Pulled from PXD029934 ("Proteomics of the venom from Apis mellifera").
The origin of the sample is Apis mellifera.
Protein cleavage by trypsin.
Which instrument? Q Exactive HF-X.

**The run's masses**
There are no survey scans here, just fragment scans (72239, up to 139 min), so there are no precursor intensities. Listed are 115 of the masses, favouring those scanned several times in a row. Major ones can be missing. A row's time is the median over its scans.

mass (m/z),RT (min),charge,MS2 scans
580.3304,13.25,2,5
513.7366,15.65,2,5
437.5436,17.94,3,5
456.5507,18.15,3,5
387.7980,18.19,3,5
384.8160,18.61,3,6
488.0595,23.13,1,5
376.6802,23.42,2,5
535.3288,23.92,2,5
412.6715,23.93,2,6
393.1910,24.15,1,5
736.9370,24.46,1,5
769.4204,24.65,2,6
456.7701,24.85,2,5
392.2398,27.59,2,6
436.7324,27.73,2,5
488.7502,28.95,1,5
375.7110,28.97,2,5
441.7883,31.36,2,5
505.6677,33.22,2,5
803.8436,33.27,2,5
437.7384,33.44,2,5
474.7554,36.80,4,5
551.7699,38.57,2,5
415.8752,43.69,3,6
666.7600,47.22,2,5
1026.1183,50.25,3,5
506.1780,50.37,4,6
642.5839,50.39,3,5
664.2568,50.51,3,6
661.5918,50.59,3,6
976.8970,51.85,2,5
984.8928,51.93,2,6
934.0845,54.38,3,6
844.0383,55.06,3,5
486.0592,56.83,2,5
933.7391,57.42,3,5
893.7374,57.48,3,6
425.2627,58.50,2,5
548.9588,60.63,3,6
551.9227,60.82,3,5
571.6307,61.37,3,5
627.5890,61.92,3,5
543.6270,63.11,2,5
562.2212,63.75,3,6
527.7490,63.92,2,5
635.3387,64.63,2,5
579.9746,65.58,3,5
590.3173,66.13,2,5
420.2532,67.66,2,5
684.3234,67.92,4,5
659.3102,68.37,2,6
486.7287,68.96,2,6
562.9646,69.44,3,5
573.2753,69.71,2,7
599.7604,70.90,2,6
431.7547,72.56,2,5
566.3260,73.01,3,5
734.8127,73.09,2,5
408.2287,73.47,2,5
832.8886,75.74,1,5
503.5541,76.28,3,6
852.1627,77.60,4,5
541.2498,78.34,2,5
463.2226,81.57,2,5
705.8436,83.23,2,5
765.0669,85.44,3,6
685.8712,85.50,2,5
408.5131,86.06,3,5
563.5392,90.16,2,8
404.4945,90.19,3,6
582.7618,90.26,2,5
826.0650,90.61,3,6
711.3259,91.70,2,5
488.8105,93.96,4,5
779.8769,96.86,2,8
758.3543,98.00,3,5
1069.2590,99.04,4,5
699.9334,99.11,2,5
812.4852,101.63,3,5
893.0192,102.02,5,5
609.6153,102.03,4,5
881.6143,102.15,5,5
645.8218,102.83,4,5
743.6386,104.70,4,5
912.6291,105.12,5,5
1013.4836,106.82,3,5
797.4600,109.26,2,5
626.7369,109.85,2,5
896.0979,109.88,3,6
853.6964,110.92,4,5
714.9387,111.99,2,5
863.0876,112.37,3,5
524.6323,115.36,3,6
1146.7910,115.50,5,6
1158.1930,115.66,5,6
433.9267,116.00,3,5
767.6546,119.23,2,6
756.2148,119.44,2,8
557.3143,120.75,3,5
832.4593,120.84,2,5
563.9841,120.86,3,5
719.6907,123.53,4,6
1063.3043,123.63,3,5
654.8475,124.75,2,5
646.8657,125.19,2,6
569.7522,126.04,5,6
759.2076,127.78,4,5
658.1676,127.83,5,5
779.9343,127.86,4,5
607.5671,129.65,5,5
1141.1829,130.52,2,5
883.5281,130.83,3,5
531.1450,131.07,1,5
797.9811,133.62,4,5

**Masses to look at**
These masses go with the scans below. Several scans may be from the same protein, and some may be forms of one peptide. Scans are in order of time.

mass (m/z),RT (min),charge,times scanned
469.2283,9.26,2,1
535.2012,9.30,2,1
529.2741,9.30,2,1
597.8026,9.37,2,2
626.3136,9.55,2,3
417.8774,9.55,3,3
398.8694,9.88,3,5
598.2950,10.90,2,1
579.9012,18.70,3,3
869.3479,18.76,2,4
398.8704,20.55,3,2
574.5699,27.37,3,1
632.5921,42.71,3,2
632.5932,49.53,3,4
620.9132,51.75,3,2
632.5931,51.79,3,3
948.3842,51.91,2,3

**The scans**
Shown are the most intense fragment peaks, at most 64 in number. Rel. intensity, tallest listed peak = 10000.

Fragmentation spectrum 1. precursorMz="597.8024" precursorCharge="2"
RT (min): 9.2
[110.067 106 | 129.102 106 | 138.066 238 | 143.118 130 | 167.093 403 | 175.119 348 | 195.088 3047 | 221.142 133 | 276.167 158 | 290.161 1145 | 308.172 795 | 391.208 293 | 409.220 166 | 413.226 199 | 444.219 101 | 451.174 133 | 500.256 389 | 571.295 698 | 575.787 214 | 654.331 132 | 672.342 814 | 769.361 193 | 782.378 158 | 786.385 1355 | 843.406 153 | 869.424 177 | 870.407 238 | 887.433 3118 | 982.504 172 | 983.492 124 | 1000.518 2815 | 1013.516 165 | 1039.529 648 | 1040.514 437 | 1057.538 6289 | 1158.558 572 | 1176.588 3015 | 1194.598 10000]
Rank 1: HGLTNTASHTR
Est. probability: 99%
Protein: Phospholipase A2 (P00630)
Annotation:
| m/z | ion |
|---|---|
| 175.119 | y1 |
| 276.167 | y2 |
| 413.226 | y3 |
| 500.256 | y4 |
| 571.295 | y5 |
| 672.342 | y6 |
| 786.385 | y7 |
| 887.433 | y8 |
| 444.219 | y8²⁺ |
| 1000.518 | y9 |
| 1057.538 | y10 |
| 195.088 | b2 |
| 308.172 | b3 |
| 409.220 | b4 |
| 782.378 | b8 |
| 654.331 | y6-H2O |
| 769.361 | y7-NH3 |
| 869.424 | y8-H2O |
| 870.407 | y8-NH3 |
| 982.504 | y9-H2O |
| 983.492 | y9-NH3 |
| 1039.529 | y10-H2O |
| 1040.514 | y10-NH3 |
| 290.161 | b3-H2O |
| 391.208 | b4-H2O |
| 167.093 | a2 |
| 1194.598 | p |

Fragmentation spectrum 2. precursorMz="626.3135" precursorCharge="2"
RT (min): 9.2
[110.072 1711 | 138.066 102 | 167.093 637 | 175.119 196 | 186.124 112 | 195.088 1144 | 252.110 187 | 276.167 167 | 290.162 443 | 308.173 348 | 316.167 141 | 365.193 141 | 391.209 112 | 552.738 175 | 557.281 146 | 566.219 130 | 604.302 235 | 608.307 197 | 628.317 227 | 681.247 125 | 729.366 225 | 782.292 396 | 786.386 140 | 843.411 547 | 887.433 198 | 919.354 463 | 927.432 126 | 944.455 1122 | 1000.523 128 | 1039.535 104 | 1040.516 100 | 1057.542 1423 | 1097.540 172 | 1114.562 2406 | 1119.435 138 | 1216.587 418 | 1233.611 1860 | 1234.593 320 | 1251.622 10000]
Compared with scan 1, the neutral mass is about 57.02 Da heavier. Recurring here: scan 1's b2, b3, y1 and y2. Moved by the same mass: that scan's y4 to 557.281, y5 to 628.317, y6 to 729.366, y7 to 843.411, y8 to 944.455.
Rank 1: HGLTNTASH(+57.02)TR
Est. probability: 75%
Protein: Phospholipase A2 (P00630), if the peptide is right
Annotation:
| m/z | ion |
|---|---|
| 175.119 | y1 |
| 276.167 | y2 |
| 557.281 | y4 |
| 628.317 | y5 |
| 729.366 | y6 |
| 843.411 | y7 |
| 944.455 | y8 |
| 1057.542 | y9 |
| 1114.562 | y10 |
| 195.088 | b2 |
| 308.173 | b3 |
| 927.432 | y8-NH3 |
| 1039.535 | y9-H2O |
| 1040.516 | y9-NH3 |
| 1097.540 | y10-NH3 |
| 290.162 | b3-H2O |
| 391.209 | b4-H2O |
| 167.093 | a2 |
| 1251.622 | p |
| 110.072 | imm. H |

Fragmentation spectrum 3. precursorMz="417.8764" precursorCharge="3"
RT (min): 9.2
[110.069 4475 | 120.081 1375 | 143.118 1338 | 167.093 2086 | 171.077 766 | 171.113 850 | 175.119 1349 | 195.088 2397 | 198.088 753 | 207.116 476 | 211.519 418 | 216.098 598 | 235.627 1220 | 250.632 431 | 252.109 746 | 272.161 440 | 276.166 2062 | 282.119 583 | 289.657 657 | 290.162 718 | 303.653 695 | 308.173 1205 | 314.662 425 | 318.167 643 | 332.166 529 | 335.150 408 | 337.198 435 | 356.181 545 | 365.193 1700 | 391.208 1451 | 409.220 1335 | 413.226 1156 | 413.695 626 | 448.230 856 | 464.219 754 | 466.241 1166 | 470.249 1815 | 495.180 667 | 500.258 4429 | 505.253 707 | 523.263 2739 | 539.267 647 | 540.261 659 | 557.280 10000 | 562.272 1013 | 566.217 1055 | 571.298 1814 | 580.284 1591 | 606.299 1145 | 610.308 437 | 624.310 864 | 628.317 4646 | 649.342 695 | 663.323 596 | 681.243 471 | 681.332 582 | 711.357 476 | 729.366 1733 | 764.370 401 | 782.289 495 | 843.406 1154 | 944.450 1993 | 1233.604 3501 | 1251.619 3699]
Relative to scan 1, this peptide measures about 57.02 Da heavier. The peaks in common include scan 1's b2, b3, b4, y1 and y2. Moved by the same mass: scan 1's y3 to 470.249, y4 to 557.280, y5 to 628.317, y6 to 729.366, y7 to 843.406.
Rank 1: HGLTNTASH(+57.02)TR
Est. probability: 75%
Protein: Phospholipase A2 (P00630), if the peptide is right
Annotation:
| m/z | ion |
|---|---|
| 175.119 | y1 |
| 276.166 | y2 |
| 470.249 | y3 |
| 235.627 | y3²⁺ |
| 557.280 | y4 |
| 628.317 | y5 |
| 314.662 | y5²⁺ |
| 729.366 | y6 |
| 843.406 | y7 |
| 944.450 | y8 |
| 195.088 | b2 |
| 308.173 | b3 |
| 409.220 | b4 |
| 523.263 | b5 |
| 624.310 | b6 |
| 539.267 | y4-H2O |
| 610.308 | y5-H2O |
| 711.357 | y6-H2O |
| 356.181 | y6-H2O²⁺ |
| 413.695 | y7-NH3²⁺ |
| 464.219 | y8-NH3²⁺ |
| 290.162 | b3-H2O |
| 391.208 | b4-H2O |
| 505.253 | b5-H2O |
| 606.299 | b6-H2O |
| 303.653 | b6-H2O²⁺ |
| 764.370 | b8-H2O |
| 167.093 | a2 |
| 1251.619 | p |
| 143.118 | int(GL-CO) |
| 171.113 | int(GL) |
| 198.088 | int(TN-H2O) |
| 216.098 | int(TN) |
| 272.161 | int(GLT) |
| 282.119 | int(SH(+57.02)) |

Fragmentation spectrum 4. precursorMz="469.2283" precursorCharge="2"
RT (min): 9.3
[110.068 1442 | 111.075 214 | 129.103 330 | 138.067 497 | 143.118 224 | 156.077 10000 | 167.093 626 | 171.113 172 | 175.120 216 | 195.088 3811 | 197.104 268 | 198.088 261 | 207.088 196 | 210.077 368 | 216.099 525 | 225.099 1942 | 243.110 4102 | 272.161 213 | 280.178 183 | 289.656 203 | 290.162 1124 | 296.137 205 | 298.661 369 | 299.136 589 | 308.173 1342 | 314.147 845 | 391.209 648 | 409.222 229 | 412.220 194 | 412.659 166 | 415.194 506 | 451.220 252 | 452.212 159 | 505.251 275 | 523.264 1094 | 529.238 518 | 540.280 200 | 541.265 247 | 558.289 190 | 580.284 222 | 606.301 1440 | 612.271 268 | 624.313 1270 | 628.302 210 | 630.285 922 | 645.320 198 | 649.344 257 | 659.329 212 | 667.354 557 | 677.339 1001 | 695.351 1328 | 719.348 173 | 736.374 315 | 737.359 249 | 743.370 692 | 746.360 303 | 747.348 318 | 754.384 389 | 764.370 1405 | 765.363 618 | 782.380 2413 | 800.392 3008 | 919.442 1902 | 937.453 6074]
Relative to scan 1, the neutral mass is about 257.15 Da lighter. Recurring here: scan 1's b2, b3, b4 and b8. Shifted by that mass: scan 1's y3 to 156.077 (y1 here), y4 to 243.110 (y2 here), y5 to 314.147 (y3 here), y6 to 415.194 (y4 here), y7 to 529.238 (y5 here).
Rank 1: HGLTNTASH
Est. probability: 99%
Protein: Phospholipase A2 (P00630)
Annotation:
| m/z | ion |
|---|---|
| 156.077 | y1 |
| 243.110 | y2 |
| 314.147 | y3 |
| 415.194 | y4 |
| 529.238 | y5 |
| 630.285 | y6 |
| 743.370 | y7 |
| 800.392 | y8 |
| 195.088 | b2 |
| 308.173 | b3 |
| 409.222 | b4 |
| 523.264 | b5 |
| 624.313 | b6 |
| 695.351 | b7 |
| 782.380 | b8 |
| 138.067 | y1-H2O |
| 225.099 | y2-H2O |
| 296.137 | y3-H2O |
| 612.271 | y6-H2O |
| 290.162 | b3-H2O |
| 391.209 | b4-H2O |
| 505.251 | b5-H2O |
| 606.301 | b6-H2O |
| 677.339 | b7-H2O |
| 764.370 | b8-H2O |
| 167.093 | a2 |
| 280.178 | a3 |
| 667.354 | a7 |
| 754.384 | a8 |
| 937.453 | p |
| 143.118 | int(GL-CO) |
| 171.113 | int(GL) |
| 198.088 | int(TN-H2O) |
| 216.099 | int(TN) |
| 272.161 | int(GLT) |

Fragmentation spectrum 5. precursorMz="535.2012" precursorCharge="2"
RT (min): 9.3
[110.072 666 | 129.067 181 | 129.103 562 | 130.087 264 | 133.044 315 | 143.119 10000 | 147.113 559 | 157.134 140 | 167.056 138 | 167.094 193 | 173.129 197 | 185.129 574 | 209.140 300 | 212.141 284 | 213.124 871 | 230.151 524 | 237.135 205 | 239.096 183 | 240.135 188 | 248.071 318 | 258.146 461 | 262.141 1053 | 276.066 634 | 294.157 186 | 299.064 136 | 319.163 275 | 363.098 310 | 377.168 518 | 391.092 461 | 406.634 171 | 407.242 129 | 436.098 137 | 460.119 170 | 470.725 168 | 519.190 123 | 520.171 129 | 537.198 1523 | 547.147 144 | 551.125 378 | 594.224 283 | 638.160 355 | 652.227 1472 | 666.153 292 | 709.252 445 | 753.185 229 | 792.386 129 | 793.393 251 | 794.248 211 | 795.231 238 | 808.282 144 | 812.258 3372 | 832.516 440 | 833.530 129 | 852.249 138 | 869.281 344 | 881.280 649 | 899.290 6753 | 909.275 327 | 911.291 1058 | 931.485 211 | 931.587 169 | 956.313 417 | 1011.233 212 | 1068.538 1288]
Rank 1: none found

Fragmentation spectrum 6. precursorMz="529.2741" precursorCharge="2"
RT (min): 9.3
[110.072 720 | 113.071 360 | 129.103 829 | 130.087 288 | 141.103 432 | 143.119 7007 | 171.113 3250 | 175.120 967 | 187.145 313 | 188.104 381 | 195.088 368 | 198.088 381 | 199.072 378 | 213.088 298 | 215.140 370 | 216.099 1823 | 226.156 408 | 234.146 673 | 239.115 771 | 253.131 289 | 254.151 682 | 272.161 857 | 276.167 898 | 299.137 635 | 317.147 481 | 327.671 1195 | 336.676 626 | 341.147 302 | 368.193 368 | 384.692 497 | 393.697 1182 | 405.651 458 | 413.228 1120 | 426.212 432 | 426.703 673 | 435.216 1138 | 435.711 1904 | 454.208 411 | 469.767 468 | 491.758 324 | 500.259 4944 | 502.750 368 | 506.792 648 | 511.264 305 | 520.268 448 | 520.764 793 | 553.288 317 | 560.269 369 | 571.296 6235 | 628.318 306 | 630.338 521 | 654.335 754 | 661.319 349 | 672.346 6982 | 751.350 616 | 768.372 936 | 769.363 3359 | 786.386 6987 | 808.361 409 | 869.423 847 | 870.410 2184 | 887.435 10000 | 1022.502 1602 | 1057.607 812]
Relative to scan 1, this peptide measures about 137.06 Da lighter. The peaks in common include that scan's y1, y2, y3, y4, y5, y6, y7 and y8. Shifted by that mass: that scan's b3 to 171.113 (b2 here), b4 to 272.161 (b3 here).
Rank 1: GLTNTASHTR
Est. probability: 99%
Protein: Phospholipase A2 (P00630)
Annotation:
| m/z | ion |
|---|---|
| 175.120 | y1 |
| 276.167 | y2 |
| 413.228 | y3 |
| 500.259 | y4 |
| 571.296 | y5 |
| 672.346 | y6 |
| 336.676 | y6²⁺ |
| 786.386 | y7 |
| 393.697 | y7²⁺ |
| 887.435 | y8 |
| 171.113 | b2 |
| 272.161 | b3 |
| 553.288 | y5-H2O |
| 654.335 | y6-H2O |
| 327.671 | y6-H2O²⁺ |
| 768.372 | y7-H2O |
| 769.363 | y7-NH3 |
| 384.692 | y7-H2O²⁺ |
| 869.423 | y8-H2O |
| 870.410 | y8-NH3 |
| 435.216 | y8-H2O²⁺ |
| 435.711 | y8-NH3²⁺ |
| 491.758 | y9-H2O²⁺ |
| 254.151 | b3-H2O |
| 368.193 | b4-H2O |
| 143.119 | a2 |
| 520.268 | p-H2O²⁺ |
| 520.764 | p-NH3²⁺ |
| 187.145 | int(LT-CO) |
| 188.104 | int(TN-CO) |
| 198.088 | int(TN-H2O) |
| 215.140 | int(LT) |
| 216.099 | int(TN) |
| 239.115 | int(HT) |
| 299.137 | int(TNT-H2O) |
| 317.147 | int(TNT) |
| 110.072 | imm. H |

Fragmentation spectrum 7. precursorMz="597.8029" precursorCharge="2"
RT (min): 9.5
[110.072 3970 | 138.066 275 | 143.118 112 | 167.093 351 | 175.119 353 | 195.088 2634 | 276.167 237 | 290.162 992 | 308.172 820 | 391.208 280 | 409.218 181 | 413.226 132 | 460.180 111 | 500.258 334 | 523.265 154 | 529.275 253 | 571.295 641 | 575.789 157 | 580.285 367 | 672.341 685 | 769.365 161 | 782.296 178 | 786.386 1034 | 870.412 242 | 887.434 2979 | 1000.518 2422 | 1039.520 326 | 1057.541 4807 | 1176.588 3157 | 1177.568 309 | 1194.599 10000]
The same precursor as scan 1 and at about the same time. Shared peaks include that scan's y3, y4, y5, y6, y7, y8, y9 and y10.
Rank 1: HGLTNTASHTR
Est. probability: 99%
Protein: Phospholipase A2 (P00630)
Annotation:
| m/z | ion |
|---|---|
| 175.119 | y1 |
| 276.167 | y2 |
| 413.226 | y3 |
| 500.258 | y4 |
| 571.295 | y5 |
| 672.341 | y6 |
| 786.386 | y7 |
| 887.434 | y8 |
| 1000.518 | y9 |
| 1057.541 | y10 |
| 529.275 | y10²⁺ |
| 195.088 | b2 |
| 308.172 | b3 |
| 409.218 | b4 |
| 523.265 | b5 |
| 769.365 | y7-NH3 |
| 870.412 | y8-NH3 |
| 1039.520 | y10-H2O |
| 290.162 | b3-H2O |
| 391.208 | b4-H2O |
| 167.093 | a2 |
| 1194.599 | p |
| 110.072 | imm. H |

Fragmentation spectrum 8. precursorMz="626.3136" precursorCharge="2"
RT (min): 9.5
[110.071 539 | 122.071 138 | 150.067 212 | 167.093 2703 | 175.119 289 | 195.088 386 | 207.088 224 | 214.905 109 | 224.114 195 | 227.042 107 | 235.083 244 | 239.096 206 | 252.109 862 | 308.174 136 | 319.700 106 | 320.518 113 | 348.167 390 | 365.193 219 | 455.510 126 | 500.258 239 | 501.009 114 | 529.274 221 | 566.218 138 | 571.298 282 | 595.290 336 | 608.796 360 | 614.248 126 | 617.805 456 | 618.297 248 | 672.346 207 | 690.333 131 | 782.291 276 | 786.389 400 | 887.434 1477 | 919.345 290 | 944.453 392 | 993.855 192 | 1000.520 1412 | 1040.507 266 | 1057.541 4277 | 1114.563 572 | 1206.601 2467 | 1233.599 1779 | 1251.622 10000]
Relative to scan 7, this peptide measures about 57.02 Da heavier. Recurring here: scan 7's y4, y5, y6, y7, y8, y9, y10 and y10²⁺. Moved by the same mass: that scan's b2 to 252.109, b3 to 365.193.
Rank 1: H(+57.02)GLTNTASHTR
Est. probability: 55%
Alternatives: (+57.02)-HGLTNTASHTR, probability 35%
Protein: Phospholipase A2 (P00630)
Annotation (first sequence):
| m/z | ion |
|---|---|
| 175.119 | y1 |
| 500.258 | y4 |
| 571.298 | y5 |
| 672.346 | y6 |
| 786.389 | y7 |
| 887.434 | y8 |
| 1000.520 | y9 |
| 1057.541 | y10 |
| 529.274 | y10²⁺ |
| 252.109 | b2 |
| 365.193 | b3 |
| 1040.507 | y10-NH3 |
| 167.093 | a1 |
| 224.114 | a2 |
| 617.805 | p-NH3²⁺ |
| 1251.622 | p |
| 110.071 | imm. H |

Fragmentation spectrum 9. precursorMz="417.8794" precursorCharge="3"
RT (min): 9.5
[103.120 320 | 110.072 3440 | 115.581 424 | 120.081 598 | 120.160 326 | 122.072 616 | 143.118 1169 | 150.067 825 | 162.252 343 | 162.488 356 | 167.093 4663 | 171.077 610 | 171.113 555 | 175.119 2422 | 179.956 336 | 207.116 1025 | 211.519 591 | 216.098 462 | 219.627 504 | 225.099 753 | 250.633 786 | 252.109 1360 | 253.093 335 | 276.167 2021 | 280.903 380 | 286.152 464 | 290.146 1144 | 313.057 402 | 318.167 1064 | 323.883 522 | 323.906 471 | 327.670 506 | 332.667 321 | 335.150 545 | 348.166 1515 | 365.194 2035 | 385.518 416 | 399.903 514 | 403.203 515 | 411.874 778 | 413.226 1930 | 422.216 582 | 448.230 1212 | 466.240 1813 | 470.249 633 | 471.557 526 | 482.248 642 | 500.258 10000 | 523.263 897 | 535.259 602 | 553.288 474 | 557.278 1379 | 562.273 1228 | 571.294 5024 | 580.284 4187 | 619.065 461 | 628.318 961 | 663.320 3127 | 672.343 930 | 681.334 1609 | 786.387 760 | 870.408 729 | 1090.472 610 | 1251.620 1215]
Relative to scan 7, this peptide measures about 57.03 Da heavier. Recurring here: that scan's y1, y2, y3, y4, y5, y6 and y7. Shifted by that mass: scan 7's b2 to 252.109, b3 to 365.194, b4 to 466.240, b5 to 580.284.
Rank 1: (+57.02)-HGLTNTASHTR
Est. probability: 75%
Protein: Phospholipase A2 (P00630), if the peptide is right
Annotation:
| m/z | ion |
|---|---|
| 175.119 | y1 |
| 276.167 | y2 |
| 413.226 | y3 |
| 207.116 | y3²⁺ |
| 500.258 | y4 |
| 250.633 | y4²⁺ |
| 571.294 | y5 |
| 286.152 | y5²⁺ |
| 672.343 | y6 |
| 786.387 | y7 |
| 252.109 | b2 |
| 365.194 | b3 |
| 466.240 | b4 |
| 580.284 | b5 |
| 681.334 | b6 |
| 482.248 | y4-H2O |
| 553.288 | y5-H2O |
| 327.670 | y6-H2O²⁺ |
| 870.408 | y8-NH3 |
| 448.230 | b4-H2O |
| 562.273 | b5-H2O |
| 663.320 | b6-H2O |
| 167.093 | a1 |
| 411.874 | p-H2O³⁺ |
| 1251.620 | p |
| 143.118 | int(GL-CO) |
| 171.113 | int(GL) |
| 216.098 | int(TN) |
| 225.099 | int(SH) |
| 110.072 | imm. H |

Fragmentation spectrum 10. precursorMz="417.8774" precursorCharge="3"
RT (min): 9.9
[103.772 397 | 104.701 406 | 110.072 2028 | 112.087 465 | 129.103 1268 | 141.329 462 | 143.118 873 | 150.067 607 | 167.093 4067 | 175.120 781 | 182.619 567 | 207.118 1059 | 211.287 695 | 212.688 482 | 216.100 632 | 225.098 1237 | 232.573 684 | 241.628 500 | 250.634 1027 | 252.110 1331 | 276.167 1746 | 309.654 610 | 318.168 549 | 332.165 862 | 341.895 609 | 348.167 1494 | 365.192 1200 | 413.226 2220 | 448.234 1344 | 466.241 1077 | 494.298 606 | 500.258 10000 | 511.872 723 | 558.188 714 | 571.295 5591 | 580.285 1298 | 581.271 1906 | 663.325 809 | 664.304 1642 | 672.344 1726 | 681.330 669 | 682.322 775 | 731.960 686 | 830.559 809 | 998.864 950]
Compared with scan 7, this peptide measures about 57.02 Da heavier. The peaks in common include that scan's y1, y2, y3, y4, y5 and y6. Shifted by that mass: that scan's b2 to 252.110, b3 to 365.192, b4 to 466.241, b5 to 580.285.
Rank 1: (+57.02)-HGLTNTASHTR
Est. probability: 55%
Alternatives: H(+57.02)GLTNTASHTR, probability 20%
Protein: Phospholipase A2 (P00630), if the peptide is right
Annotation (first sequence):
| m/z | ion |
|---|---|
| 175.120 | y1 |
| 276.167 | y2 |
| 413.226 | y3 |
| 207.118 | y3²⁺ |
| 500.258 | y4 |
| 250.634 | y4²⁺ |
| 571.295 | y5 |
| 672.344 | y6 |
| 252.110 | b2 |
| 365.192 | b3 |
| 466.241 | b4 |
| 580.285 | b5 |
| 681.330 | b6 |
| 241.628 | y4-H2O²⁺ |
| 448.234 | b4-H2O |
| 663.325 | b6-H2O |
| 664.304 | b6-NH3 |
| 332.165 | b6-H2O²⁺ |
| 167.093 | a1 |
| 216.100 | int(TN) |
| 225.098 | int(SH) |
| 110.072 | imm. H |
| 112.087 | imm. R-NH3 |

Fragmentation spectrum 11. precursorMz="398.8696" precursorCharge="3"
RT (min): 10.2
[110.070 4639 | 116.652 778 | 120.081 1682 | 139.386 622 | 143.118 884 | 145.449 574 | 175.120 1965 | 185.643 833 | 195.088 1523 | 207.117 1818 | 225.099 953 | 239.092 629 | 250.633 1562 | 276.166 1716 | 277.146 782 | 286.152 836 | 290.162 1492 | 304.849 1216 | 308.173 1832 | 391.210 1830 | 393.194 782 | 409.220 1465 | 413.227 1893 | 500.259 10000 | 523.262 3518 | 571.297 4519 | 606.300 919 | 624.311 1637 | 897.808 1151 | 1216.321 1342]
Same neutral mass as scan 1, in a different charge state. The peaks in common include scan 1's b2, b3, b4, y1, y2, y3, y4 and y5.
Rank 1: HGLTNTASHTR
Est. probability: 99%
Protein: Phospholipase A2 (P00630)
Annotation:
| m/z | ion |
|---|---|
| 175.120 | y1 |
| 276.166 | y2 |
| 413.227 | y3 |
| 207.117 | y3²⁺ |
| 500.259 | y4 |
| 250.633 | y4²⁺ |
| 571.297 | y5 |
| 286.152 | y5²⁺ |
| 195.088 | b2 |
| 308.173 | b3 |
| 409.220 | b4 |
| 523.262 | b5 |
| 624.311 | b6 |
| 277.146 | y5-H2O²⁺ |
| 290.162 | b3-H2O |
| 391.210 | b4-H2O |
| 606.300 | b6-H2O |
| 393.194 | p-NH3³⁺ |
| 225.099 | int(SH) |
| 110.070 | imm. H |

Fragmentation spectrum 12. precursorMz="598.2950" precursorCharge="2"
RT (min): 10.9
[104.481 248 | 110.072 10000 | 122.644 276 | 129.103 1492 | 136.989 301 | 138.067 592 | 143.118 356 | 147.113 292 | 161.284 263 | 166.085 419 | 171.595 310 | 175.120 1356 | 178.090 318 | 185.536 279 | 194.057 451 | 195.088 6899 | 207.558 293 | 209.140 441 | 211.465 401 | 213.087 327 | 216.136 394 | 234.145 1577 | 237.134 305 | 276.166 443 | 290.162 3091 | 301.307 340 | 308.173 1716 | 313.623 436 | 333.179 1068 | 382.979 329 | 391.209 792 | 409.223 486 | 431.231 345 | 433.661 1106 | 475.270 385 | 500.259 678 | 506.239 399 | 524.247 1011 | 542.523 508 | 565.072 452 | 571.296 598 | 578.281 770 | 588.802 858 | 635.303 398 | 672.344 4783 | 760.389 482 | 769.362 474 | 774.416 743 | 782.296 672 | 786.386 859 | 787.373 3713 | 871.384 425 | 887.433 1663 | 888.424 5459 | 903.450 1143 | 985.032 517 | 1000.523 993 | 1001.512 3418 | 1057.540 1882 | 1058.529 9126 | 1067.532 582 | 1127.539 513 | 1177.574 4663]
Compared with scan 7, this peptide measures about 0.98 Da heavier. The peaks in common include scan 7's b2, b3, b4, y1, y2, y4, y5 and y6. Shifted by that mass: scan 7's b5 to 524.247, y7 to 787.373, y8 to 888.424, y9 to 1001.512, y10 to 1058.529.
Rank 1: HGLTN(+0.98)TASHTR
Est. probability: 99%
Protein: Phospholipase A2 (P00630)
Annotation:
| m/z | ion |
|---|---|
| 175.120 | y1 |
| 276.166 | y2 |
| 500.259 | y4 |
| 571.296 | y5 |
| 672.344 | y6 |
| 787.373 | y7 |
| 888.424 | y8 |
| 1001.512 | y9 |
| 1058.529 | y10 |
| 195.088 | b2 |
| 308.173 | b3 |
| 409.223 | b4 |
| 524.247 | b5 |
| 769.362 | y7-H2O |
| 290.162 | b3-H2O |
| 391.209 | b4-H2O |
| 506.239 | b5-H2O |
| 110.072 | imm. H |

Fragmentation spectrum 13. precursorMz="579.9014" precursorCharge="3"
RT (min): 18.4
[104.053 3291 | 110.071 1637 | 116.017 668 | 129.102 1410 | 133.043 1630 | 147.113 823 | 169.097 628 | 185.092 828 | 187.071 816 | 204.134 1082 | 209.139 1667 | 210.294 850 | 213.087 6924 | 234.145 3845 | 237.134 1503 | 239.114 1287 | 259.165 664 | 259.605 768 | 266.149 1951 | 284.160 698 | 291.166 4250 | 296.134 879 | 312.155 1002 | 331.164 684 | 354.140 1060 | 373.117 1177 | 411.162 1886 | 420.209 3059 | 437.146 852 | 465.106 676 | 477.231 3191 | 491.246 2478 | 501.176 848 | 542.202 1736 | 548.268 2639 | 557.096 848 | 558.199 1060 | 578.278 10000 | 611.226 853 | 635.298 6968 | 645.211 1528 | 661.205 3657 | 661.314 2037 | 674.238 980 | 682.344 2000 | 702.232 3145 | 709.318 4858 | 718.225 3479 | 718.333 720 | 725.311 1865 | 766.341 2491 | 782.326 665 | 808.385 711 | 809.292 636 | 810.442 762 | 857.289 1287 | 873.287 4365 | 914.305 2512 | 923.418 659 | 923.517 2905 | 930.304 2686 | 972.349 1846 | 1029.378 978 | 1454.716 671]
Rank 1: THD(+57.02)M(+15.99)C(+57.02)PDVMSAGESK
Est. probability: 25%
Alternatives: TH(+57.02)DM(+15.99)C(+57.02)PDVMSAGESK, probability 15%; (+57.02)-THDM(+15.99)C(+57.02)PDVMSAGESK, probability 15%; THDM(+15.99)C(+57.02)PDVMSAGE(+57.02)SK, probability 10%
Protein: Phospholipase A2 (P00630), if the peptide is right
Annotation (first sequence):
| m/z | ion |
|---|---|
| 147.113 | y1 |
| 234.145 | y2 |
| 420.209 | y4 |
| 491.246 | y5 |
| 578.278 | y6 |
| 709.318 | y7 |
| 808.385 | y8 |
| 923.418 | y9 |
| 239.114 | b2 |
| 411.162 | b3 |
| 558.199 | b4 |
| 718.225 | b5 |
| 930.304 | b7 |
| 1029.378 | b8 |
| 129.102 | y1-H2O |
| 312.155 | int(PDV) |
| 373.117 | int(C(+57.02)PD) |
| 104.053 | imm. M |
| 110.071 | imm. H |
| 133.043 | imm. C(cam) |

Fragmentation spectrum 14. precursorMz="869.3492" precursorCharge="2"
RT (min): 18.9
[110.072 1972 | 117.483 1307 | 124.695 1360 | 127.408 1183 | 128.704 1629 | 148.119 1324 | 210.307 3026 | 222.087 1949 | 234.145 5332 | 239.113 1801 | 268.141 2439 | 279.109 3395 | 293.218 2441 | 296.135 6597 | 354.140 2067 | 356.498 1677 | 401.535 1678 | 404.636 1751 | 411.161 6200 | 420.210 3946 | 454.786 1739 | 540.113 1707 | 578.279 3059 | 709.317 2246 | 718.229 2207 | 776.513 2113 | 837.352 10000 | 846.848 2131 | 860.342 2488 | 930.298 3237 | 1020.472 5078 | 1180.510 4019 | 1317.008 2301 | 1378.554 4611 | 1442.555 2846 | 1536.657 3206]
Rank 1: TH(+57.02)DM(+15.99)C(+57.02)PDVMSAGESK
Est. probability: 60%
Alternatives: (+57.02)-THDM(+15.99)C(+57.02)PDVMSAGESK, probability 10%
Protein: Phospholipase A2 (P00630), if the peptide is right
Annotation (first sequence):
| m/z | ion |
|---|---|
| 234.145 | y2 |
| 420.210 | y4 |
| 578.279 | y6 |
| 709.317 | y7 |
| 1020.472 | y10 |
| 1180.510 | y11 |
| 1442.555 | y13 |
| 296.135 | b2 |
| 411.161 | b3 |
| 718.229 | b5 |
| 930.298 | b7 |
| 1378.554 | y13-CH4SO |
| 268.141 | a2 |
| 837.352 | p-CH4SO²⁺ |
| 860.342 | p-H2O²⁺ |
| 110.072 | imm. H |

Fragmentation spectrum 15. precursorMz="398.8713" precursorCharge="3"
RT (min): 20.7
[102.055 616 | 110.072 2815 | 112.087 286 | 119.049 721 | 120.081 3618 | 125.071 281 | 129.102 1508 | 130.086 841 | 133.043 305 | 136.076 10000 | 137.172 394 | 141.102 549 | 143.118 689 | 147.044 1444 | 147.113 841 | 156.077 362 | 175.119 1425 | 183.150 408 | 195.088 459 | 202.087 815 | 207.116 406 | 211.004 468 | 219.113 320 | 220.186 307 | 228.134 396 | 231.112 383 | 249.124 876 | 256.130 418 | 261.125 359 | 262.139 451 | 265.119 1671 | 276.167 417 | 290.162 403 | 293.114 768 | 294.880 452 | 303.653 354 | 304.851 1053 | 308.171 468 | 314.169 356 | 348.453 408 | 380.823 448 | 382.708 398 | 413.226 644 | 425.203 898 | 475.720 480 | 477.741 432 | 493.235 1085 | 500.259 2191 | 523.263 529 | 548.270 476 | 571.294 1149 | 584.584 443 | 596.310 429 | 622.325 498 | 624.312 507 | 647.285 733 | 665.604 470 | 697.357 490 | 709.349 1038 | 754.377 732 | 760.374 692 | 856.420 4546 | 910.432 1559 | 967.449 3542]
Same neutral mass as scan 7, at another charge, but 11 min later. The peaks in common include that scan's b2, b3, b5, y1, y2, y3, y4 and y5.
Rank 1: HGLTNTASHTR
Est. probability: 99%
Protein: Phospholipase A2 (P00630)
Annotation:
| m/z | ion |
|---|---|
| 175.119 | y1 |
| 276.167 | y2 |
| 413.226 | y3 |
| 207.116 | y3²⁺ |
| 500.259 | y4 |
| 571.294 | y5 |
| 195.088 | b2 |
| 308.171 | b3 |
| 523.263 | b5 |
| 262.139 | b5²⁺ |
| 624.312 | b6 |
| 290.162 | b3-H2O |
| 303.653 | b6-H2O²⁺ |
| 110.072 | imm. H |
| 112.087 | imm. R-NH3 |

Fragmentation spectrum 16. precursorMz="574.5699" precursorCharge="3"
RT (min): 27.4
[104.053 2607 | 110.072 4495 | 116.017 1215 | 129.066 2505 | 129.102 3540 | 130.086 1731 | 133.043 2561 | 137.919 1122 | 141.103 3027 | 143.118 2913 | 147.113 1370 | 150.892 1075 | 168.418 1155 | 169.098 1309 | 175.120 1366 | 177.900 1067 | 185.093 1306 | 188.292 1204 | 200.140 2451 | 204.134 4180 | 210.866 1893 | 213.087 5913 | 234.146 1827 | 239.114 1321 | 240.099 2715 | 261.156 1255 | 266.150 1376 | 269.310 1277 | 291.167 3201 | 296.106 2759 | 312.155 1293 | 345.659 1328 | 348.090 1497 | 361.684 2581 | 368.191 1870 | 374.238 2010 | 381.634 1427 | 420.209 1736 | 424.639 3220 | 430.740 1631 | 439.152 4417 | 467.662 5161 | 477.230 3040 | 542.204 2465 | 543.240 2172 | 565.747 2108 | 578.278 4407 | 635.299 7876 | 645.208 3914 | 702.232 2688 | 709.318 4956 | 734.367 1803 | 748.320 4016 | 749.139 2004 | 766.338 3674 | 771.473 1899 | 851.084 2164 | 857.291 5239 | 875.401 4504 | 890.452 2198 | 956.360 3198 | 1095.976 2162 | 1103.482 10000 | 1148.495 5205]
Rank 1: THDMC(+57.02)PDVMSAGE(+57.02)SK
Est. probability: 70%
Protein: Phospholipase A2 (P00630), if the peptide is right
Annotation:
| m/z | ion |
|---|---|
| 147.113 | y1 |
| 234.146 | y2 |
| 420.209 | y3 |
| 477.230 | y4 |
| 635.299 | y6 |
| 766.338 | y7 |
| 239.114 | b2 |
| 645.208 | b5 |
| 857.291 | b7 |
| 956.360 | b8 |
| 129.102 | y1-H2O |
| 130.086 | y1-NH3 |
| 312.155 | int(PDV) |
| 104.053 | imm. M |
| 110.072 | imm. H |
| 133.043 | imm. C(cam) |

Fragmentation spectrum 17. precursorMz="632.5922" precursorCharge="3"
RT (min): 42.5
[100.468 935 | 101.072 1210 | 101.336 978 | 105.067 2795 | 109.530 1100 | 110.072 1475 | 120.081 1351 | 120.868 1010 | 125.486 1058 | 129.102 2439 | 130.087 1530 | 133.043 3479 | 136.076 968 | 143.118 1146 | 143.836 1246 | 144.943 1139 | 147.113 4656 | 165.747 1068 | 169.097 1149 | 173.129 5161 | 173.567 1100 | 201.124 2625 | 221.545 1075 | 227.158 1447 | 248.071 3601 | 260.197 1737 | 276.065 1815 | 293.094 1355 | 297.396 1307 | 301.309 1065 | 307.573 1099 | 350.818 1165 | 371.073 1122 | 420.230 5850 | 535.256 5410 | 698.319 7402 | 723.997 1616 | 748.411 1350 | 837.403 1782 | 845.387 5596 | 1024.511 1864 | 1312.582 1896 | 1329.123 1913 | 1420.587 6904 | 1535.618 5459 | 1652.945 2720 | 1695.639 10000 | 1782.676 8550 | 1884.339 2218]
Rank 1: LSC(+57.02)DC(+57.02)DDK(+57.02)FYDC(+57.02)LK
Est. probability: 30%
Alternatives: LSC(+57.02)DC(+57.02)D(+57.02)DKFYDC(+57.02)LK, probability 20%; LSC(+57.02)DC(+57.02)DD(+57.02)KFYDC(+57.02)LK, probability 20%; LSC(+57.02)D(+57.02)C(+57.02)DDKFYDC(+57.02)LK, probability 5%
Protein: Phospholipase A2 (P00630), if the peptide is right
Annotation (first sequence):
| m/z | ion |
|---|---|
| 147.113 | y1 |
| 260.197 | y2 |
| 420.230 | y3 |
| 535.256 | y4 |
| 698.319 | y5 |
| 845.387 | y6 |
| 1420.587 | y10 |
| 1535.618 | y11 |
| 1695.639 | y12 |
| 1782.676 | y13 |
| 201.124 | b2 |
| 129.102 | y1-H2O |
| 130.087 | y1-NH3 |
| 173.129 | a2 |
| 248.071 | int(SC(+57.02)) |
| 276.065 | int(C(+57.02)D) |
| 120.081 | imm. F |
| 133.043 | imm. C(cam) |
| 136.076 | imm. Y |

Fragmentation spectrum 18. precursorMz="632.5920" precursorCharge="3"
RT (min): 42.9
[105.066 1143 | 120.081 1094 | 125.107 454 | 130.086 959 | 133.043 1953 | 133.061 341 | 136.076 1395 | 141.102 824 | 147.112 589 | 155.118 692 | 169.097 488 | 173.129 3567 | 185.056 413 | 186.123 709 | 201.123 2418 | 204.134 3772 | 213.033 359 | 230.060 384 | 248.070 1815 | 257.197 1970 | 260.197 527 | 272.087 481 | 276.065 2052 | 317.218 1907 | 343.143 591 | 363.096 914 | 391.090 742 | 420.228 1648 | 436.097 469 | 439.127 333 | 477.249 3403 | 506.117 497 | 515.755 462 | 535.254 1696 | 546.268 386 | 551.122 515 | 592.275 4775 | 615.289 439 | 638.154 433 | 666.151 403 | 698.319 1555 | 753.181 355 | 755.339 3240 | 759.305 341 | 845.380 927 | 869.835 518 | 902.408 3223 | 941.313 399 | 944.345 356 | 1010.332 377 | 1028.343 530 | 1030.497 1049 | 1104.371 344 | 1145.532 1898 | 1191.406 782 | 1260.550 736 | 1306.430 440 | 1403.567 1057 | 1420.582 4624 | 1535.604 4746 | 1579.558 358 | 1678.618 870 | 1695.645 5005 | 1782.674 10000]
Rank 1: LSC(+57.02)DC(+57.02)DDKFYD(+57.02)C(+57.02)LK
Est. probability: 45%
Alternatives: LSC(+57.02)DC(+57.02)DDKFYDC(+57.02)LK(+57.02), probability 20%; LSC(+57.02)DC(+57.02)DDK(+57.02)FYDC(+57.02)LK, probability 10%
Protein: Phospholipase A2 (P00630), if the peptide is right
Annotation (first sequence):
| m/z | ion |
|---|---|
| 147.112 | y1 |
| 260.197 | y2 |
| 420.228 | y3 |
| 592.275 | y4 |
| 755.339 | y5 |
| 902.408 | y6 |
| 1030.497 | y7 |
| 515.755 | y7²⁺ |
| 1145.532 | y8 |
| 1260.550 | y9 |
| 1420.582 | y10 |
| 1535.604 | y11 |
| 1695.645 | y12 |
| 1782.674 | y13 |
| 201.123 | b2 |
| 130.086 | y1-NH3 |
| 1403.567 | y10-NH3 |
| 759.305 | y11-H2O²⁺ |
| 1678.618 | y12-NH3 |
| 343.143 | b3-H2O |
| 173.129 | a2 |
| 230.060 | int(SC(+57.02)-H2O) |
| 248.070 | int(SC(+57.02)) |
| 276.065 | int(C(+57.02)D) |
| 363.096 | int(SC(+57.02)D) |
| 391.090 | int(DC(+57.02)D) |
| 436.097 | int(C(+57.02)DC(+57.02)) |
| 506.117 | int(DC(+57.02)DD) |
| 551.122 | int(C(+57.02)DC(+57.02)D) |
| 120.081 | imm. F |
| 133.043 | imm. C(cam) |
| 136.076 | imm. Y |

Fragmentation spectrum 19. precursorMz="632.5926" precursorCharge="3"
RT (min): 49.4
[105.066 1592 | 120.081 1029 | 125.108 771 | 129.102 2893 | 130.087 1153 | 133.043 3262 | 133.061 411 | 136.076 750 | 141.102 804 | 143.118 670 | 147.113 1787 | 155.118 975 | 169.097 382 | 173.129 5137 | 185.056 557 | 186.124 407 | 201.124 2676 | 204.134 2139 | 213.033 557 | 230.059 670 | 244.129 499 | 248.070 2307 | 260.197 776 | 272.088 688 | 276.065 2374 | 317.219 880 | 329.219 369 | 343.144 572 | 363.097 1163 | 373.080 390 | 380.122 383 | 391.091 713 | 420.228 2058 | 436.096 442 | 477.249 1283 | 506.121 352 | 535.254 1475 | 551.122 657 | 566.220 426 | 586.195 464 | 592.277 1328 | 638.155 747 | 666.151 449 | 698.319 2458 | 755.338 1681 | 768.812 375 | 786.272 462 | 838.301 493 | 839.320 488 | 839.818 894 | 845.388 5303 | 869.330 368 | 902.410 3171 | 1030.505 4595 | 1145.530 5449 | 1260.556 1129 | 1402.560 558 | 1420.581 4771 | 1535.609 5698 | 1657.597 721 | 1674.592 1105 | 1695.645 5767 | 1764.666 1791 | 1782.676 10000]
Rank 1: LSC(+57.02)DC(+57.02)DDK(+57.02)FYDC(+57.02)LK
Est. probability: 50%
Alternatives: LSC(+57.02)DC(+57.02)DDKFYD(+57.02)C(+57.02)LK, probability 20%
Protein: Phospholipase A2 (P00630), if the peptide is right
Annotation (first sequence):
| m/z | ion |
|---|---|
| 147.113 | y1 |
| 260.197 | y2 |
| 420.228 | y3 |
| 535.254 | y4 |
| 698.319 | y5 |
| 845.388 | y6 |
| 1030.505 | y7 |
| 1145.530 | y8 |
| 1260.556 | y9 |
| 1420.581 | y10 |
| 1535.609 | y11 |
| 1695.645 | y12 |
| 1782.676 | y13 |
| 201.124 | b2 |
| 129.102 | y1-H2O |
| 130.087 | y1-NH3 |
| 839.320 | y12-H2O²⁺ |
| 839.818 | y12-NH3²⁺ |
| 1764.666 | y13-H2O |
| 343.144 | b3-H2O |
| 173.129 | a2 |
| 230.059 | int(SC(+57.02)-H2O) |
| 248.070 | int(SC(+57.02)) |
| 276.065 | int(C(+57.02)D) |
| 363.097 | int(SC(+57.02)D) |
| 391.091 | int(DC(+57.02)D) |
| 436.096 | int(C(+57.02)DC(+57.02)) |
| 506.121 | int(DC(+57.02)DD) |
| 551.122 | int(C(+57.02)DC(+57.02)D) |
| 586.195 | int(FYDC(+57.02)) |
| 120.081 | imm. F |
| 133.043 | imm. C(cam) |
| 136.076 | imm. Y |

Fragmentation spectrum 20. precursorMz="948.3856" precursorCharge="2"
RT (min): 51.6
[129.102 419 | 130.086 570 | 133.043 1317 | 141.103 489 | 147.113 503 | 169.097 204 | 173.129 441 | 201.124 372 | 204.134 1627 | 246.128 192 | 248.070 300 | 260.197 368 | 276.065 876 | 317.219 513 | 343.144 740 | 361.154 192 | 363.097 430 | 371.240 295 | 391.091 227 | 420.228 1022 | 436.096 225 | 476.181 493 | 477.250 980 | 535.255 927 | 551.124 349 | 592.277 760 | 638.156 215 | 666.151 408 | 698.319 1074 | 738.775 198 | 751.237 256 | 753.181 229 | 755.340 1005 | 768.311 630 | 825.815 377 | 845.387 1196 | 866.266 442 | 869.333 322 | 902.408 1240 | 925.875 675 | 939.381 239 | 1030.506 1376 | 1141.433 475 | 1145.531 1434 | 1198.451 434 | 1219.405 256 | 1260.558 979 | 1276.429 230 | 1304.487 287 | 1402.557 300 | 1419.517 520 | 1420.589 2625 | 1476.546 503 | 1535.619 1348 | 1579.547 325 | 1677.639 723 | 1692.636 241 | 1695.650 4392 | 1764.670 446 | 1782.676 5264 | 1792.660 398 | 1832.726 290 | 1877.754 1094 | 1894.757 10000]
Rank 1: LSC(+57.02)DC(+57.02)DDKFYD(+57.02)C(+57.02)LK
Est. probability: 60%
Alternatives: LSC(+57.02)DC(+57.02)DDK(+57.02)FYDC(+57.02)LK, probability 10%
Protein: Phospholipase A2 (P00630), if the peptide is right
Annotation (first sequence):
| m/z | ion |
|---|---|
| 147.113 | y1 |
| 260.197 | y2 |
| 420.228 | y3 |
| 592.277 | y4 |
| 755.340 | y5 |
| 902.408 | y6 |
| 1030.506 | y7 |
| 1145.531 | y8 |
| 1260.558 | y9 |
| 1420.589 | y10 |
| 1535.619 | y11 |
| 768.311 | y11²⁺ |
| 1695.650 | y12 |
| 1782.676 | y13 |
| 201.124 | b2 |
| 361.154 | b3 |
| 476.181 | b4 |
| 751.237 | b6 |
| 866.266 | b7 |
| 1141.433 | b9 |
| 1304.487 | b10 |
| 1476.546 | b11 |
| 738.775 | b11²⁺ |
| 129.102 | y1-H2O |
| 130.086 | y1-NH3 |
| 1677.639 | y12-H2O |
| 1764.670 | y13-H2O |
| 343.144 | b3-H2O |
| 173.129 | a2 |
| 939.381 | p-H2O²⁺ |
| 248.070 | int(SC(+57.02)) |
| 276.065 | int(C(+57.02)D) |
| 363.097 | int(SC(+57.02)D) |
| 391.091 | int(DC(+57.02)D) |
| 436.096 | int(C(+57.02)DC(+57.02)) |
| 551.124 | int(C(+57.02)DC(+57.02)D) |
| 133.043 | imm. C(cam) |

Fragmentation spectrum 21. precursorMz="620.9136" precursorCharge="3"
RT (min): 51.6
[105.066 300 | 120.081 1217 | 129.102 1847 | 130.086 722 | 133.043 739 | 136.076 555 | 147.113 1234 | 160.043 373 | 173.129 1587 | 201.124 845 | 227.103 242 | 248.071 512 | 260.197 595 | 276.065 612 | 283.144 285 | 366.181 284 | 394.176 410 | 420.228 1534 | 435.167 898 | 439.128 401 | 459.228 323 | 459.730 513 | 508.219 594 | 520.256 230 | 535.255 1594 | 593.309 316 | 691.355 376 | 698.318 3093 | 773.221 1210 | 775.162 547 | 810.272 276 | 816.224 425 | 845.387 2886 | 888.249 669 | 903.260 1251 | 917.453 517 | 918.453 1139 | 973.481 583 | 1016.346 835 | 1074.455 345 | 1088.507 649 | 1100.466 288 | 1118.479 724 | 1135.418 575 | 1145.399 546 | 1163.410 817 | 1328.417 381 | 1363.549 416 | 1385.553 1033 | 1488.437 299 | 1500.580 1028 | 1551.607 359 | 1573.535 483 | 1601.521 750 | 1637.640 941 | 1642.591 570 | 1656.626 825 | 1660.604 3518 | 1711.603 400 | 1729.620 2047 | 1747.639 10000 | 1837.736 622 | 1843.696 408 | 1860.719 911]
Rank 1: LSC(+57.02)DC(+57.02)DDKFYDC(+57.02)LK with a sodium ion in place of a proton (+21.982 Da); the site is not settled
Est. probability: 90%
Protein: Phospholipase A2 (P00630)
Annotation:
| m/z | ion |
|---|---|
| 147.113 | y1 |
| 260.197 | y2 |
| 420.228 | y3 |
| 535.255 | y4 |
| 698.318 | y5 |
| 845.387 | y6 |
| 973.481 | y7 |
| 1088.507 | y8 |
| 1385.553 | y10 |
| 1500.580 | y11 |
| 1660.604 | y12 |
| 1747.639 | y13 |
| 201.124 | b2 |
| 773.221 | b6 |
| 888.249 | b7 |
| 1016.346 | b8 |
| 1163.410 | b9 |
| 1601.521 | b12 |
| 129.102 | y1-H2O |
| 130.086 | y1-NH3 |
| 1642.591 | y12-H2O |
| 1729.620 | y13-H2O |
| 1145.399 | b9-H2O |
| 173.129 | a2 |
| 1135.418 | a9 |
| 1573.535 | a12 |
| 1860.719 | p |
| 248.071 | int(SC(+57.02)) |
| 276.065 | int(C(+57.02)D) |
| 439.128 | int(YDC(+57.02)) |
| 120.081 | imm. F |
| 133.043 | imm. C(cam) |
| 136.076 | imm. Y |

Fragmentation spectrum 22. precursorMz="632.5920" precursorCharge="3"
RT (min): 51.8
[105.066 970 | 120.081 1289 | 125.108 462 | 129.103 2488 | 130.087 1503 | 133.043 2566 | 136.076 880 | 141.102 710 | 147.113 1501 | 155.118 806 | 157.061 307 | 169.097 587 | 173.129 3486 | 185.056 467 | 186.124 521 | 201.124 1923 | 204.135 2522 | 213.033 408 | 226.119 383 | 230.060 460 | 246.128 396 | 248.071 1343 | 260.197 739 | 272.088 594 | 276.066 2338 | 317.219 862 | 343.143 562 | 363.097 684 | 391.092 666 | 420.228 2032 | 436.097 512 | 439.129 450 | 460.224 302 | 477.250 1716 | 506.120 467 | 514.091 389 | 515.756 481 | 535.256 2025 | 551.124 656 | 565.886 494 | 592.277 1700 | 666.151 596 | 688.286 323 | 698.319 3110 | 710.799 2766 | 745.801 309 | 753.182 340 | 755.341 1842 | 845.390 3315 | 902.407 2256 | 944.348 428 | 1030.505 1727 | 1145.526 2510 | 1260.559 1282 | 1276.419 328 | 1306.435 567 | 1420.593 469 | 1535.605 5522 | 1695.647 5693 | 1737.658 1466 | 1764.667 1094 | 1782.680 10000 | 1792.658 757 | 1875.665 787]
Rank 1: LSC(+57.02)DC(+57.02)DDK(+57.02)FYDC(+57.02)LK
Est. probability: 40%
Alternatives: LSC(+57.02)DC(+57.02)DDKFYD(+57.02)C(+57.02)LK, probability 25%
Protein: Phospholipase A2 (P00630), if the peptide is right
Annotation (first sequence):
| m/z | ion |
|---|---|
| 147.113 | y1 |
| 260.197 | y2 |
| 420.228 | y3 |
| 535.256 | y4 |
| 698.319 | y5 |
| 845.390 | y6 |
| 1030.505 | y7 |
| 515.756 | y7²⁺ |
| 1145.526 | y8 |
| 1260.559 | y9 |
| 1420.593 | y10 |
| 710.799 | y10²⁺ |
| 1535.605 | y11 |
| 1695.647 | y12 |
| 565.886 | y12³⁺ |
| 1782.680 | y13 |
| 201.124 | b2 |
| 129.103 | y1-H2O |
| 130.087 | y1-NH3 |
| 1764.667 | y13-H2O |
| 343.143 | b3-H2O |
| 173.129 | a2 |
| 230.060 | int(SC(+57.02)-H2O) |
| 248.071 | int(SC(+57.02)) |
| 276.066 | int(C(+57.02)D) |
| 363.097 | int(SC(+57.02)D) |
| 391.092 | int(DC(+57.02)D) |
| 436.097 | int(C(+57.02)DC(+57.02)) |
| 439.129 | int(YDC(+57.02)) |
| 506.120 | int(DC(+57.02)DD) |
| 551.124 | int(C(+57.02)DC(+57.02)D) |
| 120.081 | imm. F |
| 133.043 | imm. C(cam) |
| 136.076 | imm. Y |

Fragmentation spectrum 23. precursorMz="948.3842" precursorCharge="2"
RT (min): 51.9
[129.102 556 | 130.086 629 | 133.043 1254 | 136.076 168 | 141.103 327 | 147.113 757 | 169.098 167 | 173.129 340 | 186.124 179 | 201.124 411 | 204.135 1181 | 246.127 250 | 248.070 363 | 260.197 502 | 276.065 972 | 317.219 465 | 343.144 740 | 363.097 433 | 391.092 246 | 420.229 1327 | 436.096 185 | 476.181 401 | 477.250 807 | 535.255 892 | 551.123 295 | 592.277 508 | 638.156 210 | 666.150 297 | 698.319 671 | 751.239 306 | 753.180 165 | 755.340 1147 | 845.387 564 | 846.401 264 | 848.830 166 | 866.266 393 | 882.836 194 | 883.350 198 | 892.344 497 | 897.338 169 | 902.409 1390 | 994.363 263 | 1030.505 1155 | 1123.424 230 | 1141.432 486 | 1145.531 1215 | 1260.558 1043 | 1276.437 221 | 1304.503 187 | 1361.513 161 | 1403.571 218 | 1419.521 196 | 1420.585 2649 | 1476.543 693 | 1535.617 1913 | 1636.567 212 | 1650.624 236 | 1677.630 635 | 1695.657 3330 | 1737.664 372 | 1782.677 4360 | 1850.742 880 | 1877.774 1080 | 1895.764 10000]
Compared with scan 21, this peptide measures about 35.03 Da heavier. Recurring here: scan 21's b2, y1, y2 and y3. Moved by the same mass: that scan's b12 to 1636.567, y10 to 1420.585, y11 to 1535.617, y12 to 1695.657, y13 to 1782.677.
Rank 1: LSC(+57.02)DC(+57.02)DDKFYD(+57.02)C(+57.02)LK
Est. probability: 70%
Protein: Phospholipase A2 (P00630), if the peptide is right
Annotation:
| m/z | ion |
|---|---|
| 147.113 | y1 |
| 260.197 | y2 |
| 420.229 | y3 |
| 592.277 | y4 |
| 755.340 | y5 |
| 902.409 | y6 |
| 1030.505 | y7 |
| 1145.531 | y8 |
| 1260.558 | y9 |
| 1420.585 | y10 |
| 1535.617 | y11 |
| 1695.657 | y12 |
| 1782.677 | y13 |
| 201.124 | b2 |
| 476.181 | b4 |
| 751.239 | b6 |
| 866.266 | b7 |
| 994.363 | b8 |
| 1141.432 | b9 |
| 1304.503 | b10 |
| 1476.543 | b11 |
| 1636.567 | b12 |
| 129.102 | y1-H2O |
| 130.086 | y1-NH3 |
| 1403.571 | y10-NH3 |
| 1677.630 | y12-H2O |
| 882.836 | y13-H2O²⁺ |
| 343.144 | b3-H2O |
| 1123.424 | b9-H2O |
| 173.129 | a2 |
| 1895.764 | p |
| 248.070 | int(SC(+57.02)) |
| 276.065 | int(C(+57.02)D) |
| 363.097 | int(SC(+57.02)D) |
| 391.092 | int(DC(+57.02)D) |
| 436.096 | int(C(+57.02)DC(+57.02)) |
| 551.123 | int(C(+57.02)DC(+57.02)D) |
| 133.043 | imm. C(cam) |
| 136.076 | imm. Y |

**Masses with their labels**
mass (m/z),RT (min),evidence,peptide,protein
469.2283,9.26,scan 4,HGLTNTASH,Phospholipase A2 (P00630)
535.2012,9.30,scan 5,no label,-
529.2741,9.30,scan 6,GLTNTASHTR,Phospholipase A2 (P00630)
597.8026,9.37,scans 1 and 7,HGLTNTASHTR,Phospholipase A2 (P00630)
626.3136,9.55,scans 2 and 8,HGLTNTASH(+57.02)TR (uncertain),"Phospholipase A2 (P00630), if the peptide is right"
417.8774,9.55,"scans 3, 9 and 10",HGLTNTASH(+57.02)TR (uncertain),"Phospholipase A2 (P00630), if the peptide is right"
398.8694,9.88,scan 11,HGLTNTASHTR,Phospholipase A2 (P00630)
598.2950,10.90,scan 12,HGLTN(+0.98)TASHTR,Phospholipase A2 (P00630)
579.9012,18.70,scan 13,THD(+57.02)M(+15.99)C(+57.02)PDVMSAGESK (only a guess),"Phospholipase A2 (P00630), if the peptide is right"
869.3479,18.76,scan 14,TH(+57.02)DM(+15.99)C(+57.02)PDVMSAGESK (uncertain),"Phospholipase A2 (P00630), if the peptide is right"
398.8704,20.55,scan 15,HGLTNTASHTR,Phospholipase A2 (P00630)
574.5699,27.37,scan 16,THDMC(+57.02)PDVMSAGE(+57.02)SK (uncertain),"Phospholipase A2 (P00630), if the peptide is right"
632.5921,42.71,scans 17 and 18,LSC(+57.02)DC(+57.02)DDKFYD(+57.02)C(+57.02)LK (only a guess),"Phospholipase A2 (P00630), if the peptide is right"
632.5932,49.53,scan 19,LSC(+57.02)DC(+57.02)DDK(+57.02)FYDC(+57.02)LK (only a guess),"Phospholipase A2 (P00630), if the peptide is right"
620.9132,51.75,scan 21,LSC(+57.02)DC(+57.02)DDKFYDC(+57.02)LK with a sodium ion in place of a proton (+21.982 Da) (unlocalised),Phospholipase A2 (P00630)
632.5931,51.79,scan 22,LSC(+57.02)DC(+57.02)DDK(+57.02)FYDC(+57.02)LK (only a guess),"Phospholipase A2 (P00630), if the peptide is right"
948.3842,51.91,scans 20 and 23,LSC(+57.02)DC(+57.02)DDKFYD(+57.02)C(+57.02)LK (uncertain),"Phospholipase A2 (P00630), if the peptide is right"

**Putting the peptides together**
- Scans 1, 4, 6, 7, 8, 11, 12, 15 and 21: 4 peptides of Phospholipase A2 (P00630). These scans cover residues 81-105 of its 167 residues. Scans 2, 3, 9, 10, 13, 14, 16, 17, 18, 19, 20, 22 and 23 may belong here too.